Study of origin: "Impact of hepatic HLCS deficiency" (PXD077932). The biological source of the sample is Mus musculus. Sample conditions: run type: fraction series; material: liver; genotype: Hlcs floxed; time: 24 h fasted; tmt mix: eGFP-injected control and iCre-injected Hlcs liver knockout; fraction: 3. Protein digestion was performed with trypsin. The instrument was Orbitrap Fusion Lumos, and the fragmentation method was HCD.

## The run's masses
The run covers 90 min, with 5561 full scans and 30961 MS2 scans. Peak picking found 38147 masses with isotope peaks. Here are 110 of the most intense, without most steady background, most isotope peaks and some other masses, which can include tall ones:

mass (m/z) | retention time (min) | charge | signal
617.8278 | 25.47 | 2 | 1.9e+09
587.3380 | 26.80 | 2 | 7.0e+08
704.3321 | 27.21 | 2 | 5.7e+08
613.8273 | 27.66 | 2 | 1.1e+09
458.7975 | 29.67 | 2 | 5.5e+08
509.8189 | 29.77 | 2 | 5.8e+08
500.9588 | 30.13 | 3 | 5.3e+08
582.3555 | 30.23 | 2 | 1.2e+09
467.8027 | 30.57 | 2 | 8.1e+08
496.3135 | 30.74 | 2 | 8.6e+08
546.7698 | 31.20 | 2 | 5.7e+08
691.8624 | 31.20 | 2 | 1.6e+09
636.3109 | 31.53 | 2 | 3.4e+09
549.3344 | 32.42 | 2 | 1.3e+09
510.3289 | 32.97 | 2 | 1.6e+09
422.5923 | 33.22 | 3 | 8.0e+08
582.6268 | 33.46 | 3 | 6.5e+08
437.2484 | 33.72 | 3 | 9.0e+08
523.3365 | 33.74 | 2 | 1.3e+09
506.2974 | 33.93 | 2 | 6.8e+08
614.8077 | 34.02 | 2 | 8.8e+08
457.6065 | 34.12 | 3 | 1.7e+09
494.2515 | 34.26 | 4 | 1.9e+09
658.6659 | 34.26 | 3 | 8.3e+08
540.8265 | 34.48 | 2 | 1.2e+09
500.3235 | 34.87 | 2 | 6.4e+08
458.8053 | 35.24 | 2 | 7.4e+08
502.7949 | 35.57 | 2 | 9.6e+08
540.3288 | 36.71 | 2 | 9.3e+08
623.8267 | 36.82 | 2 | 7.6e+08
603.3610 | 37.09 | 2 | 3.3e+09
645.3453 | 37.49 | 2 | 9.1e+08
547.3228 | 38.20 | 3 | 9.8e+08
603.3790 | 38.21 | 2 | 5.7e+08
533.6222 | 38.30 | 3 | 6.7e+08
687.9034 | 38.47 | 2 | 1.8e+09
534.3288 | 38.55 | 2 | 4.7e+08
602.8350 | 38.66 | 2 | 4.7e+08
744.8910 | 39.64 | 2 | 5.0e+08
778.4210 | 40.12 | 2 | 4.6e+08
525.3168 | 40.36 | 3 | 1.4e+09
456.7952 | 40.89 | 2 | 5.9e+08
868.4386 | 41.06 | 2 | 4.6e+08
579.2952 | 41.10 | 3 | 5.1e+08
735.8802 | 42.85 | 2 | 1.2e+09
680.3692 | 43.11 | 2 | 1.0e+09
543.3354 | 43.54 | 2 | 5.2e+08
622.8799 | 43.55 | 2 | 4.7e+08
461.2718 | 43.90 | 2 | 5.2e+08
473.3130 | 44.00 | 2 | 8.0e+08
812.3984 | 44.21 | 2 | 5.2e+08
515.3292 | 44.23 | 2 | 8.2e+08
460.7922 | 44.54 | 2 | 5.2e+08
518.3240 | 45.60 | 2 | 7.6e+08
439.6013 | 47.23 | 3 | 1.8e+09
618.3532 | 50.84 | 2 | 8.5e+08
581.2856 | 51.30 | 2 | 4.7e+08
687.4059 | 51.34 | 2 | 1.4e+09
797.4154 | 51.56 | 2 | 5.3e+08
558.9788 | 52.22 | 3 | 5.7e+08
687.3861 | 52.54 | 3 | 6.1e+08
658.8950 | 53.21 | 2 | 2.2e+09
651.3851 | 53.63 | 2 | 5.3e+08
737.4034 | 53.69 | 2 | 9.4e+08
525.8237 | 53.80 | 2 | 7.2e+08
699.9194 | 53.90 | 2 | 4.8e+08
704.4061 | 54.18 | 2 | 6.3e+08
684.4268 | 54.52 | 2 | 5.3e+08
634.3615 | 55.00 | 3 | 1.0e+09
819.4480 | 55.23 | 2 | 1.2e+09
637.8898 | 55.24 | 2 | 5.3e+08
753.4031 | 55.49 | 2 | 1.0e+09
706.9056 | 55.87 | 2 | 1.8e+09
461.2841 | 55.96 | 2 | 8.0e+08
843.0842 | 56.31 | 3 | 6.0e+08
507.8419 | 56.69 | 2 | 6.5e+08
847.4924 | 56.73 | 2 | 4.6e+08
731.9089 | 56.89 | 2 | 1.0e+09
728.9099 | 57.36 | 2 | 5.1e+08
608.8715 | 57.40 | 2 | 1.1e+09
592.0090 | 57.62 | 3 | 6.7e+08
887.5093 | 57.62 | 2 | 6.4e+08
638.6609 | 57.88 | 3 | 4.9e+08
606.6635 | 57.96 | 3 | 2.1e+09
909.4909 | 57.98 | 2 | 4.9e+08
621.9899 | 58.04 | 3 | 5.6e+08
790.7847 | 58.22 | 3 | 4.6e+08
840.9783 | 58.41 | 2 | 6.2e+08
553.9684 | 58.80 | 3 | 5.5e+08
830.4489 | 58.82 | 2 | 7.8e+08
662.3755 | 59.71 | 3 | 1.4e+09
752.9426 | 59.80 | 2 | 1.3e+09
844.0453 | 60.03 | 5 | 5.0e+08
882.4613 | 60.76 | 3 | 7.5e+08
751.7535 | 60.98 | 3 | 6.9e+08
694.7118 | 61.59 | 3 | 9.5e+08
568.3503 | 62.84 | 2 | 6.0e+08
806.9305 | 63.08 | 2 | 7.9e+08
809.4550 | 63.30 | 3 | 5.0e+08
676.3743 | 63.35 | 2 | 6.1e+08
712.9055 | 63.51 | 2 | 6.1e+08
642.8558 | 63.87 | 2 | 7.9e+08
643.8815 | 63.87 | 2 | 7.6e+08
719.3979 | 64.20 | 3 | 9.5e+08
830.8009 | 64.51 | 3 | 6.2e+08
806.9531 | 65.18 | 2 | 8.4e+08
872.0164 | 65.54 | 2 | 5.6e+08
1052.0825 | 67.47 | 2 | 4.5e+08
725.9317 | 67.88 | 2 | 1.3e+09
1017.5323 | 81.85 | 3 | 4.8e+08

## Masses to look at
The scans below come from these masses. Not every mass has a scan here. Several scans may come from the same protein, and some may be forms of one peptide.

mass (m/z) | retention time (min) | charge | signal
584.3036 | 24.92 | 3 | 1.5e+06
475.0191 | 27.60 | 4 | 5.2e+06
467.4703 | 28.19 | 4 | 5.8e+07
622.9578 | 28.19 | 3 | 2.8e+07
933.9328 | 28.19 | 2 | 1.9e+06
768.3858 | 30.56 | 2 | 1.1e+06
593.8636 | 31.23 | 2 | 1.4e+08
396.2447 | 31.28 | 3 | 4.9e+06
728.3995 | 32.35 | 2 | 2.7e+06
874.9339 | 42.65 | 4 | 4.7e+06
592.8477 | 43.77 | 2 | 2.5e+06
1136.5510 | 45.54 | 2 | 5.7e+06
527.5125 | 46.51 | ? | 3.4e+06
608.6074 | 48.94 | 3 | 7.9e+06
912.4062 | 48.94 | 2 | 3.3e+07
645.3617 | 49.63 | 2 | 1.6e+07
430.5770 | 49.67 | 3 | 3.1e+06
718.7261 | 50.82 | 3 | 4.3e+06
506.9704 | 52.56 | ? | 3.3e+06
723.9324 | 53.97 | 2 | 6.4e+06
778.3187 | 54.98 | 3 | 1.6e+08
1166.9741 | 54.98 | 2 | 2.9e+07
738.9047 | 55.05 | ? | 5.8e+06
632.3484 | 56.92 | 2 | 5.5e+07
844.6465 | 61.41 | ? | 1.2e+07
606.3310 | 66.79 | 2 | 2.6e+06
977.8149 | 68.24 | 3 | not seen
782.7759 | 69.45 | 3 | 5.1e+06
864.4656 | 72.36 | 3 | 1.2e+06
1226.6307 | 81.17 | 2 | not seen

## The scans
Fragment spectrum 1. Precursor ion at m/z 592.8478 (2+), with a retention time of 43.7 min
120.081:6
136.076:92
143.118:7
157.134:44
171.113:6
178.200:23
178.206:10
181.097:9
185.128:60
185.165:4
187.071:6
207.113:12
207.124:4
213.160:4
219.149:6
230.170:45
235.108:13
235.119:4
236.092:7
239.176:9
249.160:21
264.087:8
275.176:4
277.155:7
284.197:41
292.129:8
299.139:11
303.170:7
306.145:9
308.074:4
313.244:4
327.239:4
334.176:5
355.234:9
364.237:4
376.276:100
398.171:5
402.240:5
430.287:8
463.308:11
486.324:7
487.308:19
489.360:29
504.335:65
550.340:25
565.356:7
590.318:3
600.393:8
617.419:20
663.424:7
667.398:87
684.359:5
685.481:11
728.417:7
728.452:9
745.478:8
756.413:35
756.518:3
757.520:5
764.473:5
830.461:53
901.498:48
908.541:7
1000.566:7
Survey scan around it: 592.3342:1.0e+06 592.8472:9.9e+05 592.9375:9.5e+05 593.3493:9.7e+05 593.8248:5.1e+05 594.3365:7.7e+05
Explained peaks:
- 376.276: y1
- 504.335: y2
- 667.398: y3
- 830.461: y4
- 901.498: y5
- 1000.566: y6
- 185.128: b2
- 284.197: b3
- 355.234: b4
- 486.324: y2-H2O
- 487.308: y2-NH3
- 157.134: a2
- 327.239: a4
- 143.118: int. VA-CO
- 171.113: int. VA
- 185.165: int. LV-CO
- 207.113: int. AY-CO
- 213.160: int. LV
- 235.108: int. AY
- 292.129: int. YQ
- 334.176: int. VAY
- 398.171: int. AYY
- 136.076: immonium Y
- 230.170: intact tag
Match: ALVAYYQK[+229.1629]
Confidence in the match: very strong, 99%
From: Small ribosomal subunit protein uS9 (Rps16, P14131)

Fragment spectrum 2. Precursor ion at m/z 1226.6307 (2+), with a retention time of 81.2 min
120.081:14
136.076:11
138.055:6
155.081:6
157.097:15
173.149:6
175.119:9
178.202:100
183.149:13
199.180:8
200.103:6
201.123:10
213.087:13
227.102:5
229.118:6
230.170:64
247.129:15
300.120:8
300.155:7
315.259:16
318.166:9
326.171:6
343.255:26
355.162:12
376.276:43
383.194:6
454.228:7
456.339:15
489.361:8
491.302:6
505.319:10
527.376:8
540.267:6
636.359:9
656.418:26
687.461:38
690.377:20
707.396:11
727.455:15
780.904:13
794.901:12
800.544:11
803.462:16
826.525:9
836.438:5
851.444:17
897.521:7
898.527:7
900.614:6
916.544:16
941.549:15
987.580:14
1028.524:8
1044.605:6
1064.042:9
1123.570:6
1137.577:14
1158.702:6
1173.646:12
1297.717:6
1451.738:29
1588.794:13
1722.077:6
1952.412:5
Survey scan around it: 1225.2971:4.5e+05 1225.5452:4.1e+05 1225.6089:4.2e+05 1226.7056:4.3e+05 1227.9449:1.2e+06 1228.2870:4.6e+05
Explained peaks:
- 376.276: y1
- 505.319: y2
- 636.359: y3
- 707.396: y4
- 836.438: y5
- 1123.570: y7
- 343.255: b1
- 456.339: b2
- 527.376: b3
- 656.418: b4
- 727.455: b5
- 826.525: b6
- 941.549: b7
- 315.259: a1
- 300.155: int. EAV
- 230.170: intact tag
Match: [+229.1629]-LLAEAVDLC[+57.0215]DTWEAMEK[+229.1629]
Confidence in the match: very strong, 99%
From: 3-alpha-hydroxysteroid dehydrogenase type 1 (Akr1c14, Q91WT7)

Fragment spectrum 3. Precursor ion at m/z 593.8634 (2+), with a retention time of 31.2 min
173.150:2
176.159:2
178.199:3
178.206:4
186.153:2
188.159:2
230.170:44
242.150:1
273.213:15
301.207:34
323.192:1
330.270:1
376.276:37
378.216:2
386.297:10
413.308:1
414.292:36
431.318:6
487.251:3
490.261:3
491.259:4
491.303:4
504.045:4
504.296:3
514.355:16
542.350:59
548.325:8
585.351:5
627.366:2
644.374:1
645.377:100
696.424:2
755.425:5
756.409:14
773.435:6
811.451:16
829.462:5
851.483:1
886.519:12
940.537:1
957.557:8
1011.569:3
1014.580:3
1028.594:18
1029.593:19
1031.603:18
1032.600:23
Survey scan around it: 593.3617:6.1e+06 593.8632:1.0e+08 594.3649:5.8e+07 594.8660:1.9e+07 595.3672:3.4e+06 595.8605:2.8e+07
Explained peaks:
- 376.276: y1
- 491.303: y2
- 548.325: y3
- 645.377: y4
- 323.192: y4^2
- 773.435: y5
- 886.519: y6
- 301.207: b1
- 414.292: b2
- 542.350: b3
- 696.424: b5
- 811.451: b6
- 627.366: y4-H2O
- 755.425: y5-H2O
- 756.409: y5-NH3
- 378.216: y5-H2O^2
- 273.213: a1
- 386.297: a2
- 514.355: a3
- 585.351: prec-NH3^2
- 242.150: int. LQ
- 230.170: intact tag
Match: [+229.1629]-ALQPGDK[+229.1629]
Confidence in the match: very strong, 99%
From: 3-alpha-hydroxysteroid dehydrogenase type 1 (Akr1c14, Q91WT7)

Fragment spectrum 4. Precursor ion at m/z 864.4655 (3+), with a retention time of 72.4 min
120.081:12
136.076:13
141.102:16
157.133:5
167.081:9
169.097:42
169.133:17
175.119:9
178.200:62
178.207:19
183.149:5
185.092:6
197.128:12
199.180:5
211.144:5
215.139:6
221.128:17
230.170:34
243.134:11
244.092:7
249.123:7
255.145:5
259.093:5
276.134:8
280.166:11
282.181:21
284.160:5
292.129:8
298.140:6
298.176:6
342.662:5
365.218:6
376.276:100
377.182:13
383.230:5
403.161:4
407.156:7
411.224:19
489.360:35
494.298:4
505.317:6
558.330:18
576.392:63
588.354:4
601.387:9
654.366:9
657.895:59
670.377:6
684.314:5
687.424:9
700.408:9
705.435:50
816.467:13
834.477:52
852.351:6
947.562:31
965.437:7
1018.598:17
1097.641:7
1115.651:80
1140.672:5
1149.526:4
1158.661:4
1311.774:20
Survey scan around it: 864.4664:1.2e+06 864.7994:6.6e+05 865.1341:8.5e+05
Explained peaks:
- 376.276: y1
- 489.360: y2
- 576.392: y3
- 705.435: y4
- 834.477: y5
- 947.562: y6
- 1018.598: y7
- 1115.651: y8
- 558.330: y8^2
- 1311.774: y10
- 249.123: b2
- 377.182: b3
- 687.424: y4-H2O
- 816.467: y5-H2O
- 1097.641: y8-H2O
- 852.351: b7-H2O
- 965.437: b8-H2O
- 1149.526: b10-H2O
- 221.128: a2
- 141.102: int. PA-CO
- 167.081: int. PS-H2O
- 169.097: int. PA
- 169.133: int. PV-CO
- 183.149: int. LP-CO
- 185.092: int. PS
- 197.128: int. PV
- 211.144: int. LP
- 215.139: int. LE-CO
- 243.134: int. LE
- 244.092: int. QD
- 259.093: int. EE
- 276.134: int. FQ
- 280.166: int. SLP-H2O
- 282.181: int. PAL
- 292.129: int. QY
- 298.176: int. SLP
- 365.218: int. PVPA
- 407.156: int. YQD
- 411.224: int. PALE
- 494.298: int. PSLPV
- 120.081: immonium F
- 136.076: immonium Y
- 230.170: intact tag
Match: TFQYQDSLPSLPVPALEESLK[+229.1629]
Confidence in the match: very strong, 99%
From: Peroxisomal carnitine O-octanoyltransferase (Crot, Q9DC50)

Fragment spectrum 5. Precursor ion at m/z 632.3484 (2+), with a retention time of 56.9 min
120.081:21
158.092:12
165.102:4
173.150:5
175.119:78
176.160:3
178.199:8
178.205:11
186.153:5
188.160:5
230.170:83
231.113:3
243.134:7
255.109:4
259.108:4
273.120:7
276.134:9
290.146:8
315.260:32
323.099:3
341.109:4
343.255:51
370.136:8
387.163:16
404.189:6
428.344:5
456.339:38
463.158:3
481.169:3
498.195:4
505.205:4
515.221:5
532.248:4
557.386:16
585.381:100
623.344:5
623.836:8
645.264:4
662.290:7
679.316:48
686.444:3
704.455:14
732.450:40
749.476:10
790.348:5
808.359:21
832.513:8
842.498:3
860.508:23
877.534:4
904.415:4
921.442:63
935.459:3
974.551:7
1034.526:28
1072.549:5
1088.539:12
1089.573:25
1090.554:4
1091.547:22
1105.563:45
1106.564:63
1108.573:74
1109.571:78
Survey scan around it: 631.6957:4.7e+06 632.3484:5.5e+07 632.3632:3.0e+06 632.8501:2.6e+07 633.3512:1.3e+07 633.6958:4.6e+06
Explained peaks:
- 175.119: y1
- 290.146: y2
- 404.189: y3
- 532.248: y4
- 679.316: y5
- 808.359: y6
- 921.442: y7
- 343.255: b1
- 456.339: b2
- 585.381: b3
- 732.450: b4
- 860.508: b5
- 974.551: b6
- 1089.573: b7
- 158.092: y1-NH3
- 273.120: y2-NH3
- 387.163: y3-NH3
- 515.221: y4-NH3
- 662.290: y5-NH3
- 790.348: y6-H2O
- 904.415: y7-NH3
- 842.498: b5-H2O
- 1072.549: b7-NH3
- 315.260: a1
- 428.344: a2
- 557.386: a3
- 704.455: a4
- 832.513: a5
- 623.344: prec-H2O^2
- 623.836: prec-NH3^2
- 243.134: int. LE
- 276.134: int. FQ
- 505.205: int. FQND
- 120.081: immonium F
- 230.170: intact tag
Match: [+229.1629]-LLEFQNDR
Confidence in the match: very strong, 99%
From: Ferritin light chain 1 (Ftl1, P29391)

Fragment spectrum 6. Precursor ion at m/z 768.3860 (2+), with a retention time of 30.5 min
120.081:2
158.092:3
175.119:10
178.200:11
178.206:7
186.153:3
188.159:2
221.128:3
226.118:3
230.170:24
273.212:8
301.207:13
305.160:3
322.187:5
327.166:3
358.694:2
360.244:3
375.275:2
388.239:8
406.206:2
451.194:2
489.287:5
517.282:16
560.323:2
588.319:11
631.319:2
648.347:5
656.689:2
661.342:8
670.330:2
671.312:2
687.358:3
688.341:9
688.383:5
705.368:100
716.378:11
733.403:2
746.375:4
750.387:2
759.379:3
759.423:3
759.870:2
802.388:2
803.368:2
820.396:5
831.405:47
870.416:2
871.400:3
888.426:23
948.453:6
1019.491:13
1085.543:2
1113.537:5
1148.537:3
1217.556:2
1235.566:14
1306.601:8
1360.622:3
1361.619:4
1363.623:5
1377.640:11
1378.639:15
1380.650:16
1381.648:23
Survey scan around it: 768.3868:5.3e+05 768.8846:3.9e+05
Explained peaks:
- 175.119: y1
- 322.187: y2
- 648.347: y5
- 705.368: y6
- 820.396: y7
- 948.453: y8
- 1019.491: y9
- 1148.537: y10
- 1235.566: y11
- 301.207: b1
- 388.239: b2
- 517.282: b3
- 588.319: b4
- 716.378: b5
- 831.405: b6
- 888.426: b7
- 1113.537: b9
- 158.092: y1-NH3
- 305.160: y2-NH3
- 406.206: y3-NH3
- 631.319: y5-NH3
- 687.358: y6-H2O
- 688.341: y6-NH3
- 802.388: y7-H2O
- 803.368: y7-NH3
- 1217.556: y11-H2O
- 870.416: b7-H2O
- 871.400: b7-NH3
- 273.212: a1
- 360.244: a2
- 489.287: a3
- 560.323: a4
- 688.383: a5
- 1085.543: a9
- 759.379: prec-H2O^2
- 759.870: prec-NH3^2
- 226.118: int. PQ
- 327.166: int. PQT
- 120.081: immonium F
- 230.170: intact tag
Match: [+229.1629]-ASEAQDGPQTFR
Confidence in the match: very strong, 99%
From: Vacuolar ATPase assembly protein VMA22 (Vma22, Q8VE99)

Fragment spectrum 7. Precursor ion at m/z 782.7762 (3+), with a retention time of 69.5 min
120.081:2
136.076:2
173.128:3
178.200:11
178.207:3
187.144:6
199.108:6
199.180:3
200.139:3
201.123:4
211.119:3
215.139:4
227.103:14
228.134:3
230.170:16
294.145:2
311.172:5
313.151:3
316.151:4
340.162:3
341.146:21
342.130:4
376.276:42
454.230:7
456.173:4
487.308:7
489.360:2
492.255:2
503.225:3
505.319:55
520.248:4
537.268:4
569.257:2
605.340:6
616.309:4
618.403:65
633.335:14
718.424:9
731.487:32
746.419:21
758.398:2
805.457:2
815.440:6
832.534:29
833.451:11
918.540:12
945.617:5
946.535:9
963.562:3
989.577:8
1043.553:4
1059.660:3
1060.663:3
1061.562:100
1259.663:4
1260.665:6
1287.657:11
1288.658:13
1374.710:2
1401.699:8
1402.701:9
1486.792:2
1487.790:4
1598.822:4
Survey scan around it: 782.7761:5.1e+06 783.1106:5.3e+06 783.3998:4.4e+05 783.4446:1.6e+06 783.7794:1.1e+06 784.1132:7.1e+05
Explained peaks:
- 376.276: y1
- 505.319: y2
- 618.403: y3
- 731.487: y4
- 832.534: y5
- 945.617: y6
- 1059.660: y7
- 520.248: b4
- 633.335: b5
- 746.419: b6
- 833.451: b7
- 946.535: b8
- 1061.562: b9
- 1287.657: b11
- 1401.699: b12
- 487.308: y2-H2O
- 211.119: b2-NH3
- 340.162: b3-NH3
- 503.225: b4-NH3
- 616.309: b5-NH3
- 815.440: b7-H2O
- 1043.553: b9-H2O
- 492.255: a4
- 605.340: a5
- 718.424: a6
- 805.457: a7
- 918.540: a8
- 1259.663: a11
- 173.128: int. IS-CO
- 187.144: int. LT-CO
- 199.108: int. PE-CO
- 200.139: int. NL-CO
- 201.123: int. IS
- 215.139: int. LT
- 227.103: int. PE
- 228.134: int. NL
- 316.151: int. SLD
- 341.146: int. PEN
- 342.130: int. DPE
- 454.230: int. PENL
- 456.173: int. DPEN
- 136.076: immonium Y
- 230.170: intact tag
- 1060.663: y7 iso1
- 1260.665: a11 iso1
- 1288.658: b11 iso1
- 1402.701: b12 iso1
Match: AREYLISLDPENLTLLEK[+229.1629]
Confidence in the match: very strong, 99%
From: Peroxisomal carnitine O-octanoyltransferase (Crot, Q9DC50)

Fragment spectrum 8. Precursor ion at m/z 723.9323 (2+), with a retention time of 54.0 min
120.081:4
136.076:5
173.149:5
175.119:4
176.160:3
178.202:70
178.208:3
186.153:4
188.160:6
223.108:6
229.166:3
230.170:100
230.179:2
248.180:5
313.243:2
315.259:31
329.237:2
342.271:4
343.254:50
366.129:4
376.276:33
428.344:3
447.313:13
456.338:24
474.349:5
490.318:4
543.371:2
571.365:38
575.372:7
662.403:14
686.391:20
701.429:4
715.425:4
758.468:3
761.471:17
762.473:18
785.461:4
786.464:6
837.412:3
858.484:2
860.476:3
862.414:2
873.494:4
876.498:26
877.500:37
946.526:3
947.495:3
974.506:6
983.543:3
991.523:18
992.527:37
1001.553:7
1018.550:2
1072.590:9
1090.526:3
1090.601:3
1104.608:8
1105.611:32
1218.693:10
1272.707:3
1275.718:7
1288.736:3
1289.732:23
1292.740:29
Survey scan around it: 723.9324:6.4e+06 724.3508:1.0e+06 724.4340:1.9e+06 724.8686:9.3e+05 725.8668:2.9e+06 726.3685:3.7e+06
Explained peaks:
- 376.276: y1
- 447.313: y2
- 575.372: y3
- 662.403: y4
- 761.471: y5
- 876.498: y6
- 991.523: y7
- 1104.608: y8
- 343.254: b1
- 456.338: b2
- 571.365: b3
- 686.391: b4
- 785.461: b5
- 858.484: y6-H2O
- 974.506: y7-NH3
- 315.259: a1
- 428.344: a2
- 543.371: a3
- 715.425: prec-NH3^2
- 230.170: intact tag
Match: [+229.1629]-ILN[+0.9840]DVSQAK[+229.1629]
Confidence in the match: very strong, 99%
From: Peroxisomal carnitine O-octanoyltransferase (Crot, Q9DC50)

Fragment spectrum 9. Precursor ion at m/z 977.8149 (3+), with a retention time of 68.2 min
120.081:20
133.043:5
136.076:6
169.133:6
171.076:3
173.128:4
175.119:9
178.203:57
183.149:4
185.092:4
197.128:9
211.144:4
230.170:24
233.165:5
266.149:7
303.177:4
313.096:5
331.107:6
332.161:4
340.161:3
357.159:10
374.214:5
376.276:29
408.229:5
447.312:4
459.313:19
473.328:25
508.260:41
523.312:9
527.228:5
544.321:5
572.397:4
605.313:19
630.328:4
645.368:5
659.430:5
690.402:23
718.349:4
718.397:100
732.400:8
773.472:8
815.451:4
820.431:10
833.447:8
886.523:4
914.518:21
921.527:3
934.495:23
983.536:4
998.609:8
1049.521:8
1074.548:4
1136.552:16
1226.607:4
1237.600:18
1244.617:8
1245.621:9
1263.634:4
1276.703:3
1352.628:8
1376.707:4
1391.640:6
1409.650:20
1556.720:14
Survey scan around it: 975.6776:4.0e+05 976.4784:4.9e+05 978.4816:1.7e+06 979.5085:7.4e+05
Explained peaks:
- 175.119: y1
- 303.177: y2
- 374.214: y3
- 544.321: y5
- 645.368: y6
- 732.400: y7
- 833.447: y8
- 934.495: y9
- 1049.521: y10
- 1136.552: y11
- 1237.600: y12
- 1352.628: y13
- 1409.650: y14
- 1556.720: y15
- 508.260: b2
- 605.313: b3
- 718.397: b4
- 815.451: b5
- 914.518: b6
- 1074.548: b7
- 1391.640: y14-H2O
- 1244.617: b9-H2O
- 690.402: a4
- 886.523: a6
- 169.133: int. PV-CO
- 183.149: int. PI-CO
- 197.128: int. PV
- 211.144: int. PI
- 357.159: int. PVC[+57.0215]
- 120.081: immonium F
- 133.043: immonium C(cam)
- 136.076: immonium Y
- 230.170: intact tag
- 1245.621: b9-H2O iso1
Match: [+229.1629]-YDPIPVC[+57.0215]TSLFGDTSDTTSTGLAQR
Confidence in the match: very strong, 99%
From: Proteasome assembly chaperone 4 (Psmg4, P0C7N9)

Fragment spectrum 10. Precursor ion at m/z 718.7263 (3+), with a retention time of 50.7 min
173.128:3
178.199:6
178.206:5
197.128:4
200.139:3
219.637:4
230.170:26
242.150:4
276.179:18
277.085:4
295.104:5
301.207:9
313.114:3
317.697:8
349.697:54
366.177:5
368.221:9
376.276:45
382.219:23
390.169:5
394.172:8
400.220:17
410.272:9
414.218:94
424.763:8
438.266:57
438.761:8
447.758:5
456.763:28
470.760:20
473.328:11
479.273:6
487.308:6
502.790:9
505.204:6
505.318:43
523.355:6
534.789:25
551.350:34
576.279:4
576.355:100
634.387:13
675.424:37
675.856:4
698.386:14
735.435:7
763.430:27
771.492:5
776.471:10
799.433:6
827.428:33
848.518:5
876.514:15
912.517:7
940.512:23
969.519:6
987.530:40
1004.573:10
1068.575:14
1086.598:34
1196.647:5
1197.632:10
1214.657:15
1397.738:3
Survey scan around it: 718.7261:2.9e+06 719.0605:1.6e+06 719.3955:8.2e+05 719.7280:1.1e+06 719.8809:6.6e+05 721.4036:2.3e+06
Explained peaks: none made
Match: unassigned

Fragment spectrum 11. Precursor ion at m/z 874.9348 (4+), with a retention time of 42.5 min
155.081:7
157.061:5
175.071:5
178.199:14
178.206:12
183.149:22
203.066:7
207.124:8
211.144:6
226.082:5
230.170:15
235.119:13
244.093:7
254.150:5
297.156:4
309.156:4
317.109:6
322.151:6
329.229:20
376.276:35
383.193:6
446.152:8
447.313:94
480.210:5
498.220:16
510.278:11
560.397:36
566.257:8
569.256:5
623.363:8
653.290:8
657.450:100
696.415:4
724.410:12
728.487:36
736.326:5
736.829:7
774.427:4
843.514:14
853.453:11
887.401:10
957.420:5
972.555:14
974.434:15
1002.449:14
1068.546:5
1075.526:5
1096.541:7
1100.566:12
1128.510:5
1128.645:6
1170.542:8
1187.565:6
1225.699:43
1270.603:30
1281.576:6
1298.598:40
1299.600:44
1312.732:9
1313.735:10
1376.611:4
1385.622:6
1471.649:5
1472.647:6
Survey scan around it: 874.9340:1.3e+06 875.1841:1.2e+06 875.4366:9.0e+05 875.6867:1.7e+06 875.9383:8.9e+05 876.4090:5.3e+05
Explained peaks:
- 376.276: y1
- 447.313: y2
- 560.397: y3
- 657.450: y4
- 329.229: y4^2
- 728.487: y5
- 843.514: y6
- 972.555: y7
- 1128.645: y9
- 1225.699: y10
- 1312.732: y11
- 203.066: b2
- 317.109: b3
- 446.152: b4
- 1002.449: b9
- 1170.542: b11
- 1298.598: b12
- 1281.576: b12-NH3
- 1376.611: b27-NH3^2
- 175.071: a2
- 1270.603: a12
- 155.081: int. PG
- 183.149: int. PI-CO
- 207.124: int. PH-CO
- 211.144: int. PI
- 226.082: int. NE-H2O
- 235.119: int. PH
- 244.093: int. NE
- 254.150: int. PGV
- 297.156: int. PAQ
- 309.156: int. PPN
- 322.151: int. SPH
- 383.193: int. PGVE
- 498.220: int. PGVED
- 566.257: int. PPNAGE
- 569.256: int. PGVEDA
- 230.170: intact tag
- 1299.600: b12 iso1
- 1313.735: y11 iso1
Match: SDNEETLGRPAQPPNAGESPHSPGVEDAPIAK[+229.1629]
Confidence in the match: very strong, 99%
From: LIM domain and actin-binding protein 1 (Lima1, Q9ERG0)

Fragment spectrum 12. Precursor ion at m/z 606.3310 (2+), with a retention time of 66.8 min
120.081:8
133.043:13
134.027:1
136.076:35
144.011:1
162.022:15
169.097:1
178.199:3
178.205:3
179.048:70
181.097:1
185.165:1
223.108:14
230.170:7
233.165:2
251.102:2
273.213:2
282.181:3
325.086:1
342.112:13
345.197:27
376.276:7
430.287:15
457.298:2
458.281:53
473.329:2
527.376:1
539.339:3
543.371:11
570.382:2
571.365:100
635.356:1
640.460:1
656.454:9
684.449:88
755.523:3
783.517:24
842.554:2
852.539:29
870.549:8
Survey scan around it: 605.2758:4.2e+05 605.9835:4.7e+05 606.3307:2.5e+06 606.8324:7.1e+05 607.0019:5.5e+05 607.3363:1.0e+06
Explained peaks:
- 179.048: y1
- 342.112: y2
- 345.197: b1
- 458.281: b2
- 571.365: b3
- 684.449: b4
- 783.517: b5
- 870.549: b6
- 852.539: b6-H2O
- 430.287: a2
- 543.371: a3
- 656.454: a4
- 755.523: a5
- 842.554: a6
- 223.108: int. SY-CO
- 251.102: int. SY
- 133.043: immonium C(cam)
- 136.076: immonium Y
- 230.170: intact tag
Match: [+229.1629]-DIILVSYC[+57.0215]
Confidence in the match: very strong, 99%
From: 3-alpha-hydroxysteroid dehydrogenase type 1 (Akr1c14, Q91WT7)

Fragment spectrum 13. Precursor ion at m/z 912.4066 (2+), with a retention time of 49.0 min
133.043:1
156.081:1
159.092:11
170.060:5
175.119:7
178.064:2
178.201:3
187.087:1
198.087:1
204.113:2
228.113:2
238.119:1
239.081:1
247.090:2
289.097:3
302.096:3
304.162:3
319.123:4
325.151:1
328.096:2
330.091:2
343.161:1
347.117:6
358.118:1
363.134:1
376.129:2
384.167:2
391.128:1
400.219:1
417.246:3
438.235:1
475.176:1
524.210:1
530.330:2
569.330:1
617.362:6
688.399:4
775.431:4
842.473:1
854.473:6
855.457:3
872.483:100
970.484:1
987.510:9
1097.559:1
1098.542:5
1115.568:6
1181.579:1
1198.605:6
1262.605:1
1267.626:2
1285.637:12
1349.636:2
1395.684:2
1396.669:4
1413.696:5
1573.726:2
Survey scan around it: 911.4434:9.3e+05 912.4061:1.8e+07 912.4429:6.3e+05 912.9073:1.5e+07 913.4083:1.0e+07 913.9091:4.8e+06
Explained peaks:
- 175.119: y1
- 304.162: y2
- 417.246: y3
- 530.330: y4
- 617.362: y5
- 688.399: y6
- 775.431: y7
- 872.483: y8
- 987.510: y9
- 1115.568: y10
- 1262.605: y11
- 1349.636: y12
- 347.117: b2
- 475.176: b3
- 400.219: y3-NH3
- 854.473: y8-H2O
- 855.457: y8-NH3
- 970.484: y9-NH3
- 1097.559: y10-H2O
- 1098.542: y10-NH3
- 1198.605: y11-CH4SO
- 1285.637: y12-CH4SO
- 1413.696: y13-CH4SO
- 1573.726: y14-CH4SO
- 319.123: a2
- 289.097: int. C[+57.0215]Q
- 343.161: int. PSAS
- 358.118: int. C[+57.0215]QS-H2O
- 363.134: int. QSM[+15.9949]
- 376.129: int. C[+57.0215]QS
- 391.128: int. M[+15.9949]QD
- 569.330: int. PSASLL
- 133.043: immonium C(cam)
- 159.092: immonium W
Match: WC[+57.0215]QSM[+15.9949]QDPSASLLER
Confidence in the match: very strong, 99%
From: Peroxisomal carnitine O-octanoyltransferase (Crot, Q9DC50)

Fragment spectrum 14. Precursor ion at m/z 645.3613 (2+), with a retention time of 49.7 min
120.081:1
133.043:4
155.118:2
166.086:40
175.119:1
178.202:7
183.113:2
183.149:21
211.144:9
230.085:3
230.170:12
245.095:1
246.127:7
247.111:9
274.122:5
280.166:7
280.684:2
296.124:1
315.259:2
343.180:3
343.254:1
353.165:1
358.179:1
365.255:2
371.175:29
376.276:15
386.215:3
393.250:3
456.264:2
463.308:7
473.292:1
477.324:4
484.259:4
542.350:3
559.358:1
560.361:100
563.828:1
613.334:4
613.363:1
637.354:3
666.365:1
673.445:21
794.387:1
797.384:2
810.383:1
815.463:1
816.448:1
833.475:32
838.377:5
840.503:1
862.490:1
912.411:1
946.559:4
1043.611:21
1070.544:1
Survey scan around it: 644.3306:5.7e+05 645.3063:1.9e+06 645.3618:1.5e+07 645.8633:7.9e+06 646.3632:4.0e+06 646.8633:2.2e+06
Explained peaks:
- 376.276: y1
- 463.308: y2
- 560.361: y3
- 673.445: y4
- 833.475: y5
- 946.559: y6
- 1043.611: y7
- 247.111: b2
- 542.350: y3-H2O
- 815.463: y5-H2O
- 816.448: y5-NH3
- 183.113: b2-CH4SO
- 280.166: b3-CH4SO
- 393.250: b4-CH4SO
- 666.365: b6-CH4SO
- 613.363: prec-CH4SO^2
- 183.149: int. PI-CO
- 211.144: int. PI
- 245.095: int. M[+15.9949]P
- 246.127: int. IC[+57.0215]-CO
- 274.122: int. IC[+57.0215]
- 358.179: int. M[+15.9949]PI
- 371.175: int. PIC[+57.0215]
- 484.259: int. PIC[+57.0215]L
- 133.043: immonium C(cam)
- 230.170: intact tag
Match: VM[+15.9949]PIC[+57.0215]LPSK[+229.1629]
Confidence in the match: very strong, 99%
From: Haptoglobin (Hp, Q61646)

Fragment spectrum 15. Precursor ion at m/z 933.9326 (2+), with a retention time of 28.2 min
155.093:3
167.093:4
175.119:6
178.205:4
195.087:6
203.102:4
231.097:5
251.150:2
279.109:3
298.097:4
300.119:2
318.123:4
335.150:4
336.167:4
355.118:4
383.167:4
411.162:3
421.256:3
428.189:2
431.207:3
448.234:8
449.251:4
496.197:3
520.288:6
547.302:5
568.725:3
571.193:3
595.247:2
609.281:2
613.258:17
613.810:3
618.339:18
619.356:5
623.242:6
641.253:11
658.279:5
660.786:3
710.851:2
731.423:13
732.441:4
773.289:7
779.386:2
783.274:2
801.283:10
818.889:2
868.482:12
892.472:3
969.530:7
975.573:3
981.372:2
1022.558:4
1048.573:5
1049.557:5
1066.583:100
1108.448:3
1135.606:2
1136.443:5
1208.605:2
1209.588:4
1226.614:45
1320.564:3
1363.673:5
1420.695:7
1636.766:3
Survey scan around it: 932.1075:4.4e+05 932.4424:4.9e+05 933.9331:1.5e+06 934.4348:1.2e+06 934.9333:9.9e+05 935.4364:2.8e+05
Explained peaks:
- 175.119: y1
- 335.150: y2
- 448.234: y3
- 547.302: y4
- 618.339: y5
- 731.423: y6
- 868.482: y7
- 969.530: y8
- 1066.583: y9
- 1226.614: y10
- 613.810: y10^2
- 1363.673: y11
- 1420.695: y12
- 710.851: y12^2
- 1636.766: y14
- 818.889: y14^2
- 231.097: b2
- 641.253: b6
- 801.283: b7
- 1136.443: b10
- 568.725: b10^2
- 1320.564: b12
- 660.786: b12^2
- 431.207: y3-NH3
- 1048.573: y9-H2O
- 1049.557: y9-NH3
- 1208.605: y10-H2O
- 1209.588: y10-NH3
- 300.119: b3-H2O
- 623.242: b6-H2O
- 783.274: b7-H2O
- 981.372: b9-H2O
- 203.102: a2
- 613.258: a6
- 773.289: a7
- 1108.448: a10
- 167.093: int. GH-CO
- 195.087: int. GH
- 251.150: int. HI
- 298.097: int. HC[+57.0215]
- 336.167: int. PTH
- 355.118: int. GHC[+57.0215]
- 411.162: int. SEGH
- 421.256: int. HIAV
- 449.251: int. PTHI
- 496.197: int. HC[+57.0215]PT
- 520.288: int. PTHIA
- 619.356: int. PTHIAV
Match: TESEGHC[+57.0215]PTHIAVLC[+57.0215]R
Confidence in the match: very strong, 99%
From: Peroxisomal carnitine O-octanoyltransferase (Crot, Q9DC50)

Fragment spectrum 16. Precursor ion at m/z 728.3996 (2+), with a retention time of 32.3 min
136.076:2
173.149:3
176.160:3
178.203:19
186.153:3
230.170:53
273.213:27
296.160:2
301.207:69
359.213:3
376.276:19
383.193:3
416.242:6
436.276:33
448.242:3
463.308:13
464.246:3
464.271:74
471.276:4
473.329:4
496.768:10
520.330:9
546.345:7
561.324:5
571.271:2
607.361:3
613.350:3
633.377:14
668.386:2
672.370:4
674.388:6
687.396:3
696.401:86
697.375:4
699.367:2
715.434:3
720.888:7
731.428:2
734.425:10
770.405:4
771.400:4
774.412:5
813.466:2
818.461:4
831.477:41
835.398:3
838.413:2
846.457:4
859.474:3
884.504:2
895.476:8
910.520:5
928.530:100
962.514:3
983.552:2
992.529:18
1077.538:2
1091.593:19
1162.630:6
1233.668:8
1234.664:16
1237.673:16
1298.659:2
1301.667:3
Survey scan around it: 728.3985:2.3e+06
Explained peaks:
- 376.276: y1
- 463.308: y2
- 697.375: y4
- 895.476: y6
- 448.242: y6^2
- 992.529: y7
- 496.768: y7^2
- 301.207: b1
- 464.271: b2
- 561.324: b3
- 846.457: b6
- 546.345: y3-CH4SO
- 633.377: y4-CH4SO
- 734.425: y5-CH4SO
- 831.477: y6-CH4SO
- 416.242: y6-CH4SO^2
- 928.530: y7-CH4SO
- 1091.593: y8-CH4SO
- 273.213: a1
- 436.276: a2
- 818.461: a6
- 696.401: prec-CH4SO^2
- 296.160: int. PPT
- 383.193: int. PPTS
- 136.076: immonium Y
- 230.170: intact tag
Match: [+229.1629]-AYPPTSM[+15.9949]SK[+229.1629]
Confidence in the match: very strong, 99%
From: NAD(P)H-hydrate epimerase (Naxe, Q8K4Z3)

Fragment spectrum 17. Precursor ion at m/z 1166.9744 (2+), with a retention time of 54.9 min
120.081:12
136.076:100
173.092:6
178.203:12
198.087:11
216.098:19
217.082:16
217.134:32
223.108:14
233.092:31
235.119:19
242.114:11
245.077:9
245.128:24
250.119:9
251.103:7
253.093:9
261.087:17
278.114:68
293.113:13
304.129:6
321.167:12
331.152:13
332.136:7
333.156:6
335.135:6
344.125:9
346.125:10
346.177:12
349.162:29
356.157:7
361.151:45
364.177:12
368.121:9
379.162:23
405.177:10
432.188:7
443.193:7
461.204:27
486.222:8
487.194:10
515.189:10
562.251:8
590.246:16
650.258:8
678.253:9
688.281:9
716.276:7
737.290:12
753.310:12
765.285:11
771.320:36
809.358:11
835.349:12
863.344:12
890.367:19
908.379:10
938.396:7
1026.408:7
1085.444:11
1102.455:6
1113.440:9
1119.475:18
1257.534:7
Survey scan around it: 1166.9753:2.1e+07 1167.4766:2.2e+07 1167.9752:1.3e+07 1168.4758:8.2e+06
Explained peaks:
- 771.320: y6
- 908.379: y7
- 1119.475: y9
- 1085.444: y18^2
- 278.114: b2
- 379.162: b3
- 293.113: y2-H2O
- 753.310: y6-H2O
- 890.367: y7-H2O
- 1102.455: y9-NH3
- 261.087: b2-NH3
- 361.151: b3-H2O
- 432.188: b4-H2O
- 250.119: a2
- 173.092: int. TA
- 198.087: int. NT-H2O
- 216.098: int. NT
- 217.082: int. TD
- 217.134: int. PF-CO
- 223.108: int. SY-CO
- 233.092: int. SY-H2O
- 235.119: int. HP
- 245.077: int. DE
- 245.128: int. PF
- 251.103: int. SY
- 253.093: int. DH
- 346.125: int. TDE
- 346.177: int. PFT
- 349.162: int. HPN
- 368.121: int. DDH
- 461.204: int. PFTD
- 486.222: int. HPNH
- 515.189: int. FDDH
- 590.246: int. PFTDE
- 120.081: immonium F
- 136.076: immonium Y
Match: YNTASYFDDHPNHPFTDEY
Confidence in the match: strong, 90%
From: 3-alpha-hydroxysteroid dehydrogenase type 1 (Akr1c14, Q91WT7)

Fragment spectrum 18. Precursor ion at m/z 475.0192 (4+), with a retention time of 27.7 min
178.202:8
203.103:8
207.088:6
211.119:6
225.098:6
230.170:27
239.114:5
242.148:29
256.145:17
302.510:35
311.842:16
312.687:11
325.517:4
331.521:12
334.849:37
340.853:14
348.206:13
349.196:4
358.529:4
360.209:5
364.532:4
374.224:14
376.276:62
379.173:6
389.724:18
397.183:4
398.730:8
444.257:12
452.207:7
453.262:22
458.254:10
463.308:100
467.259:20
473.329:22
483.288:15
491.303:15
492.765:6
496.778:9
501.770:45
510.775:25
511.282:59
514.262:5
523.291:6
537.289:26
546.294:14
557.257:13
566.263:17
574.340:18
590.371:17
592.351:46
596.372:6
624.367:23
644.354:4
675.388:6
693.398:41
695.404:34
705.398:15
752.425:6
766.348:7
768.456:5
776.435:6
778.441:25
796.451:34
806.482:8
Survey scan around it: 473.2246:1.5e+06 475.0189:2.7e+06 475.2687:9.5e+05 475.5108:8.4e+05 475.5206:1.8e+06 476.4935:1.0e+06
Explained peaks:
- 376.276: y1
- 463.308: y2
- 592.351: y3
- 693.398: y4
- 806.482: y5
- 374.224: b2
- 511.282: b3
- 256.145: b3^2
- 624.367: b4
- 312.687: b4^2
- 695.404: b5
- 348.206: b5^2
- 796.451: b6
- 398.730: b6^2
- 467.259: b7^2
- 311.842: b7^3
- 510.775: b8^2
- 340.853: b8^3
- 546.294: b9^2
- 364.532: b9^3
- 574.340: y3-H2O
- 675.388: y4-H2O
- 778.441: b6-H2O
- 389.724: b6-H2O^2
- 458.254: b7-H2O^2
- 501.770: b8-H2O^2
- 537.289: b9-H2O^2
- 644.354: b11-H2O^2
- 483.288: a3
- 596.372: a4
- 768.456: a6
- 207.088: int. SH-H2O
- 211.119: int. TH-CO
- 225.098: int. SH
- 239.114: int. TH
- 397.183: int. ATHS
- 230.170: intact tag
Match: [+229.1629]-GSHLATHSALTESK[+229.1629]
Confidence in the match: very strong, 99%
From: Fatty acid desaturase 6 (Fads6, Q80UG1)

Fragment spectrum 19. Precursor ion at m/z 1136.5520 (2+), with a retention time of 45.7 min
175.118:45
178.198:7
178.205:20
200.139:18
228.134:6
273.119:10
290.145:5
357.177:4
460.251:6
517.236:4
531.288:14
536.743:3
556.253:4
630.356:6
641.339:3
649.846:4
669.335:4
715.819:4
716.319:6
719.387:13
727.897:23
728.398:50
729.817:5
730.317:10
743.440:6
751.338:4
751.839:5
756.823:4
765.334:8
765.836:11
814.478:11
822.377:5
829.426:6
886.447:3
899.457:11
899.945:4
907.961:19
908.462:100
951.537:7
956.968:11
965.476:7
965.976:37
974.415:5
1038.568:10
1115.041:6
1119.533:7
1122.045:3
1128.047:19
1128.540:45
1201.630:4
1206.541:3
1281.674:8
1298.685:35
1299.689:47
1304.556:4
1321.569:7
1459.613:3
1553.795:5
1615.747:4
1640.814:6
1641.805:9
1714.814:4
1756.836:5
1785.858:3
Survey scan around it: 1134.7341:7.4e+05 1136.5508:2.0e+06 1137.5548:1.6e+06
Explained peaks: none made
Match: no confident match

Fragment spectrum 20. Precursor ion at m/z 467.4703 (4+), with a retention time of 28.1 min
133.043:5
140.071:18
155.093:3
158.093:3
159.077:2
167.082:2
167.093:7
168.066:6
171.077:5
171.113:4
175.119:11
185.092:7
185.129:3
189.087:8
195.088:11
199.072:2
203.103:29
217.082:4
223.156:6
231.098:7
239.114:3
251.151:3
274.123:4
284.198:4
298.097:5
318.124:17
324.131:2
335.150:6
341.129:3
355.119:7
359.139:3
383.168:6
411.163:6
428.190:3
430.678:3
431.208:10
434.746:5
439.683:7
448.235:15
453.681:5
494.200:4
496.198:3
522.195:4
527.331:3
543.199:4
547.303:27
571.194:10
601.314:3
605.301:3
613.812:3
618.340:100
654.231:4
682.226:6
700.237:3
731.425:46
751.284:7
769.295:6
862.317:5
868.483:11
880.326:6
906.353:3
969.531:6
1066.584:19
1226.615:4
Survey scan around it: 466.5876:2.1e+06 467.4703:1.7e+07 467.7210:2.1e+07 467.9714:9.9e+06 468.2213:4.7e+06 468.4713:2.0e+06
Same neutral mass as scan 15, at another charge and at about the same time. The peaks in common include that scan's y4, y5, y6, y7, y8, y9, y10 and y10^2.
Explained peaks:
- 175.119: y1
- 335.150: y2
- 448.235: y3
- 547.303: y4
- 618.340: y5
- 731.425: y6
- 868.483: y7
- 434.746: y7^2
- 969.531: y8
- 1066.584: y9
- 1226.615: y10
- 613.812: y10^2
- 231.098: b2
- 158.093: y1-NH3
- 431.208: y3-NH3
- 601.314: y5-NH3
- 605.301: y10-NH3^2
- 880.326: b8-H2O
- 203.103: a2
- 167.093: int. GH-CO
- 171.113: int. AV
- 185.129: int. IA
- 189.087: int. ES-CO
- 195.088: int. GH
- 199.072: int. ES-H2O
- 217.082: int. ES
- 223.156: int. HI-CO
- 239.114: int. TH
- 251.151: int. HI
- 274.123: int. LC[+57.0215]
- 284.198: int. IAV
- 298.097: int. HC[+57.0215]
- 324.131: int. EGH
- 341.129: int. C[+57.0215]PT-H2O
- 355.119: int. GHC[+57.0215]
- 359.139: int. C[+57.0215]PT
- 411.163: int. SEGH
- 496.198: int. HC[+57.0215]PT
- 133.043: immonium C(cam)
Match: TESEGHC[+57.0215]PTHIAVLC[+57.0215]R
Confidence in the match: very strong, 99%
From: Peroxisomal carnitine O-octanoyltransferase (Crot, Q9DC50)

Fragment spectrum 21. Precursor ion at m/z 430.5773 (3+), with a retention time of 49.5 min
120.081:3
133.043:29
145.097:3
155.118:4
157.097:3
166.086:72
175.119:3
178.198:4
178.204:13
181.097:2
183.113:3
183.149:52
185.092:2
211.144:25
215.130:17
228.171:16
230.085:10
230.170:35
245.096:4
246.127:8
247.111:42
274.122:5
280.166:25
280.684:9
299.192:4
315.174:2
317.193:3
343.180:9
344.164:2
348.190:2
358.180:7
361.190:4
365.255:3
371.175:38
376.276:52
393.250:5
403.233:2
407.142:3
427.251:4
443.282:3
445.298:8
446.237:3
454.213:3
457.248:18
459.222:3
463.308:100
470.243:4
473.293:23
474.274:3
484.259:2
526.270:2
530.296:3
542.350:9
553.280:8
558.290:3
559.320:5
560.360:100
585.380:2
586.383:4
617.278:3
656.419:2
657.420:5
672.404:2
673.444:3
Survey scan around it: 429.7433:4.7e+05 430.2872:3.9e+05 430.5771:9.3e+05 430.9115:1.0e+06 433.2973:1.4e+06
The same neutral mass as scan 14, at another charge and at about the same time. Shared peaks include scan 14's b2, y1, y2, y3 and y4.
Explained peaks:
- 376.276: y1
- 463.308: y2
- 560.360: y3
- 280.684: y3^2
- 673.444: y4
- 247.111: b2
- 344.164: b3
- 457.248: b4
- 617.278: b5
- 445.298: y2-H2O
- 542.350: y3-H2O
- 656.419: y4-NH3
- 183.113: b2-CH4SO
- 280.166: b3-CH4SO
- 393.250: b4-CH4SO
- 553.280: b5-CH4SO
- 157.097: int. PS-CO
- 183.149: int. PI-CO
- 185.092: int. PS
- 211.144: int. PI
- 245.096: int. M[+15.9949]P
- 246.127: int. IC[+57.0215]-CO
- 274.122: int. IC[+57.0215]
- 358.180: int. M[+15.9949]PI
- 371.175: int. PIC[+57.0215]
- 484.259: int. PIC[+57.0215]L
- 133.043: immonium C(cam)
- 230.170: intact tag
Match: VM[+15.9949]PIC[+57.0215]LPSK[+229.1629]
Confidence in the match: very strong, 99%
From: Haptoglobin (Hp, Q61646)

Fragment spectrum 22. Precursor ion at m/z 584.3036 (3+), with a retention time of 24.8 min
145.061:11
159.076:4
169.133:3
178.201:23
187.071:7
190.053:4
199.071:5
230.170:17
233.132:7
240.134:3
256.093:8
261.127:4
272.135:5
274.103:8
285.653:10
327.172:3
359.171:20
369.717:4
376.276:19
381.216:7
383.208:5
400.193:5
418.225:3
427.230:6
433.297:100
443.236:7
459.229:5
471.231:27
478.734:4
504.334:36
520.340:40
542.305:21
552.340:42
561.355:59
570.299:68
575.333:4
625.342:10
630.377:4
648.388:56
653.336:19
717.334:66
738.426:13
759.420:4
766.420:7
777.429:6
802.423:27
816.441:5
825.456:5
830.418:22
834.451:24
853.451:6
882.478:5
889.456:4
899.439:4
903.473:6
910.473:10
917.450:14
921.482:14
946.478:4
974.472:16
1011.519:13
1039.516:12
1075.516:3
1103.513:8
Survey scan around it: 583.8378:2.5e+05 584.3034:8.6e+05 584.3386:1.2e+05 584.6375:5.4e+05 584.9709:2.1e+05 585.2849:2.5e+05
Explained peaks:
- 376.276: y1
- 433.297: y2
- 504.334: y3
- 561.355: y4
- 648.388: y5
- 777.429: y6
- 834.451: y7
- 921.482: y8
- 272.135: b2
- 400.193: b3
- 471.231: b4
- 570.299: b5
- 285.653: b5^2
- 717.334: b6
- 359.171: b6^2
- 830.418: b7
- 917.450: b8
- 459.229: b8^2
- 974.472: b9
- 1103.513: b10
- 630.377: y5-H2O
- 759.420: y6-H2O
- 816.441: y7-H2O
- 903.473: y8-H2O
- 653.336: b6-CH4SO
- 766.420: b7-CH4SO
- 853.451: b8-CH4SO
- 899.439: b8-H2O
- 910.473: b9-CH4SO
- 478.734: b9-H2O^2
- 1039.516: b10-CH4SO
- 443.236: a4
- 542.305: a5
- 802.423: a7
- 889.456: a8
- 946.478: a9
- 1075.516: a10
- 145.061: int. SG
- 159.076: int. GE-CO
- 187.071: int. GE
- 233.132: int. M[+15.9949]I-CO
- 256.093: int. SGE-H2O
- 261.127: int. M[+15.9949]I
- 274.103: int. SGE
- 230.170: intact tag
Match: RDQAVM[+15.9949]ISGESGAGK[+229.1629]
Confidence in the match: very strong, 99%
From: Unconventional myosin-Ic (Myo1c, Q9WTI7)

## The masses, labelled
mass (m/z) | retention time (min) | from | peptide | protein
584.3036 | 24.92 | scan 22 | RDQAVM[+15.9949]ISGESGAGK[+229.1629] | Myo1c
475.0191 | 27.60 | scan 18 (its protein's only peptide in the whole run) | [+229.1629]-GSHLATHSALTESK[+229.1629] | Fads6 (rests on one peptide)
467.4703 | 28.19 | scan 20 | TESEGHC[+57.0215]PTHIAVLC[+57.0215]R | Crot
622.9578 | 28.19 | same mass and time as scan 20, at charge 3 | TESEGHC[+57.0215]PTHIAVLC[+57.0215]R | Crot
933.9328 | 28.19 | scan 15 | TESEGHC[+57.0215]PTHIAVLC[+57.0215]R | Crot
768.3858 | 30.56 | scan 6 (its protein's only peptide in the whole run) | [+229.1629]-ASEAQDGPQTFR | Vma22 (rests on one peptide)
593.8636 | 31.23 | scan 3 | [+229.1629]-ALQPGDK[+229.1629] | Akr1c14
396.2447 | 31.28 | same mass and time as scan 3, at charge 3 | [+229.1629]-ALQPGDK[+229.1629] | Akr1c14
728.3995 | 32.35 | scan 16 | [+229.1629]-AYPPTSM[+15.9949]SK[+229.1629] | Naxe
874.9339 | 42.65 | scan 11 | SDNEETLGRPAQPPNAGESPHSPGVEDAPIAK[+229.1629] | Lima1
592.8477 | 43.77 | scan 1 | ALVAYYQK[+229.1629] | Rps16
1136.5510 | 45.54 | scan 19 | no label | -
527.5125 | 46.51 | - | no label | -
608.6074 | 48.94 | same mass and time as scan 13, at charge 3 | WC[+57.0215]QSM[+15.9949]QDPSASLLER | Crot
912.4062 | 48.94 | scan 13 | WC[+57.0215]QSM[+15.9949]QDPSASLLER | Crot
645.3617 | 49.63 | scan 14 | VM[+15.9949]PIC[+57.0215]LPSK[+229.1629] | Hp
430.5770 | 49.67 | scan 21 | VM[+15.9949]PIC[+57.0215]LPSK[+229.1629] | Hp
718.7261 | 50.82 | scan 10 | no label | -
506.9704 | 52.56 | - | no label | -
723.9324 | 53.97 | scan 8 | [+229.1629]-ILN[+0.9840]DVSQAK[+229.1629] | Crot
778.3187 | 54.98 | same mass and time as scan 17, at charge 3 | YNTASYFDDHPNHPFTDEY | Akr1c14
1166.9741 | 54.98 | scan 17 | YNTASYFDDHPNHPFTDEY | Akr1c14
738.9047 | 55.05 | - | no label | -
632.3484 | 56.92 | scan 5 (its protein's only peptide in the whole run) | [+229.1629]-LLEFQNDR | Ftl1 (rests on one peptide)
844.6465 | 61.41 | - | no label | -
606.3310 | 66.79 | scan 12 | [+229.1629]-DIILVSYC[+57.0215] | Akr1c14
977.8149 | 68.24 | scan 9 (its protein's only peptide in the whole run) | [+229.1629]-YDPIPVC[+57.0215]TSLFGDTSDTTSTGLAQR | Psmg4 (rests on one peptide)
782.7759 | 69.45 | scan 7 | AREYLISLDPENLTLLEK[+229.1629] | Crot
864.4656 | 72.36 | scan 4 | TFQYQDSLPSLPVPALEESLK[+229.1629] | Crot
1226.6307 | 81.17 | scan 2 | [+229.1629]-LLAEAVDLC[+57.0215]DTWEAMEK[+229.1629] | Akr1c14

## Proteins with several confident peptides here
- Scans 2, 3, 12 and 17: 4 peptides of 3-alpha-hydroxysteroid dehydrogenase type 1 (Akr1c14, Q91WT7). These scans cover residues 121-127, 137-153, 210-217 and 305-323 of its 323 residues.
- Scans 4, 7, 8, 13, 15 and 20: 5 peptides of Peroxisomal carnitine O-octanoyltransferase (Crot, Q9DC50). These scans cover residues 13-33, 182-197, 251-268, 376-384 and 465-479 of its 612 residues.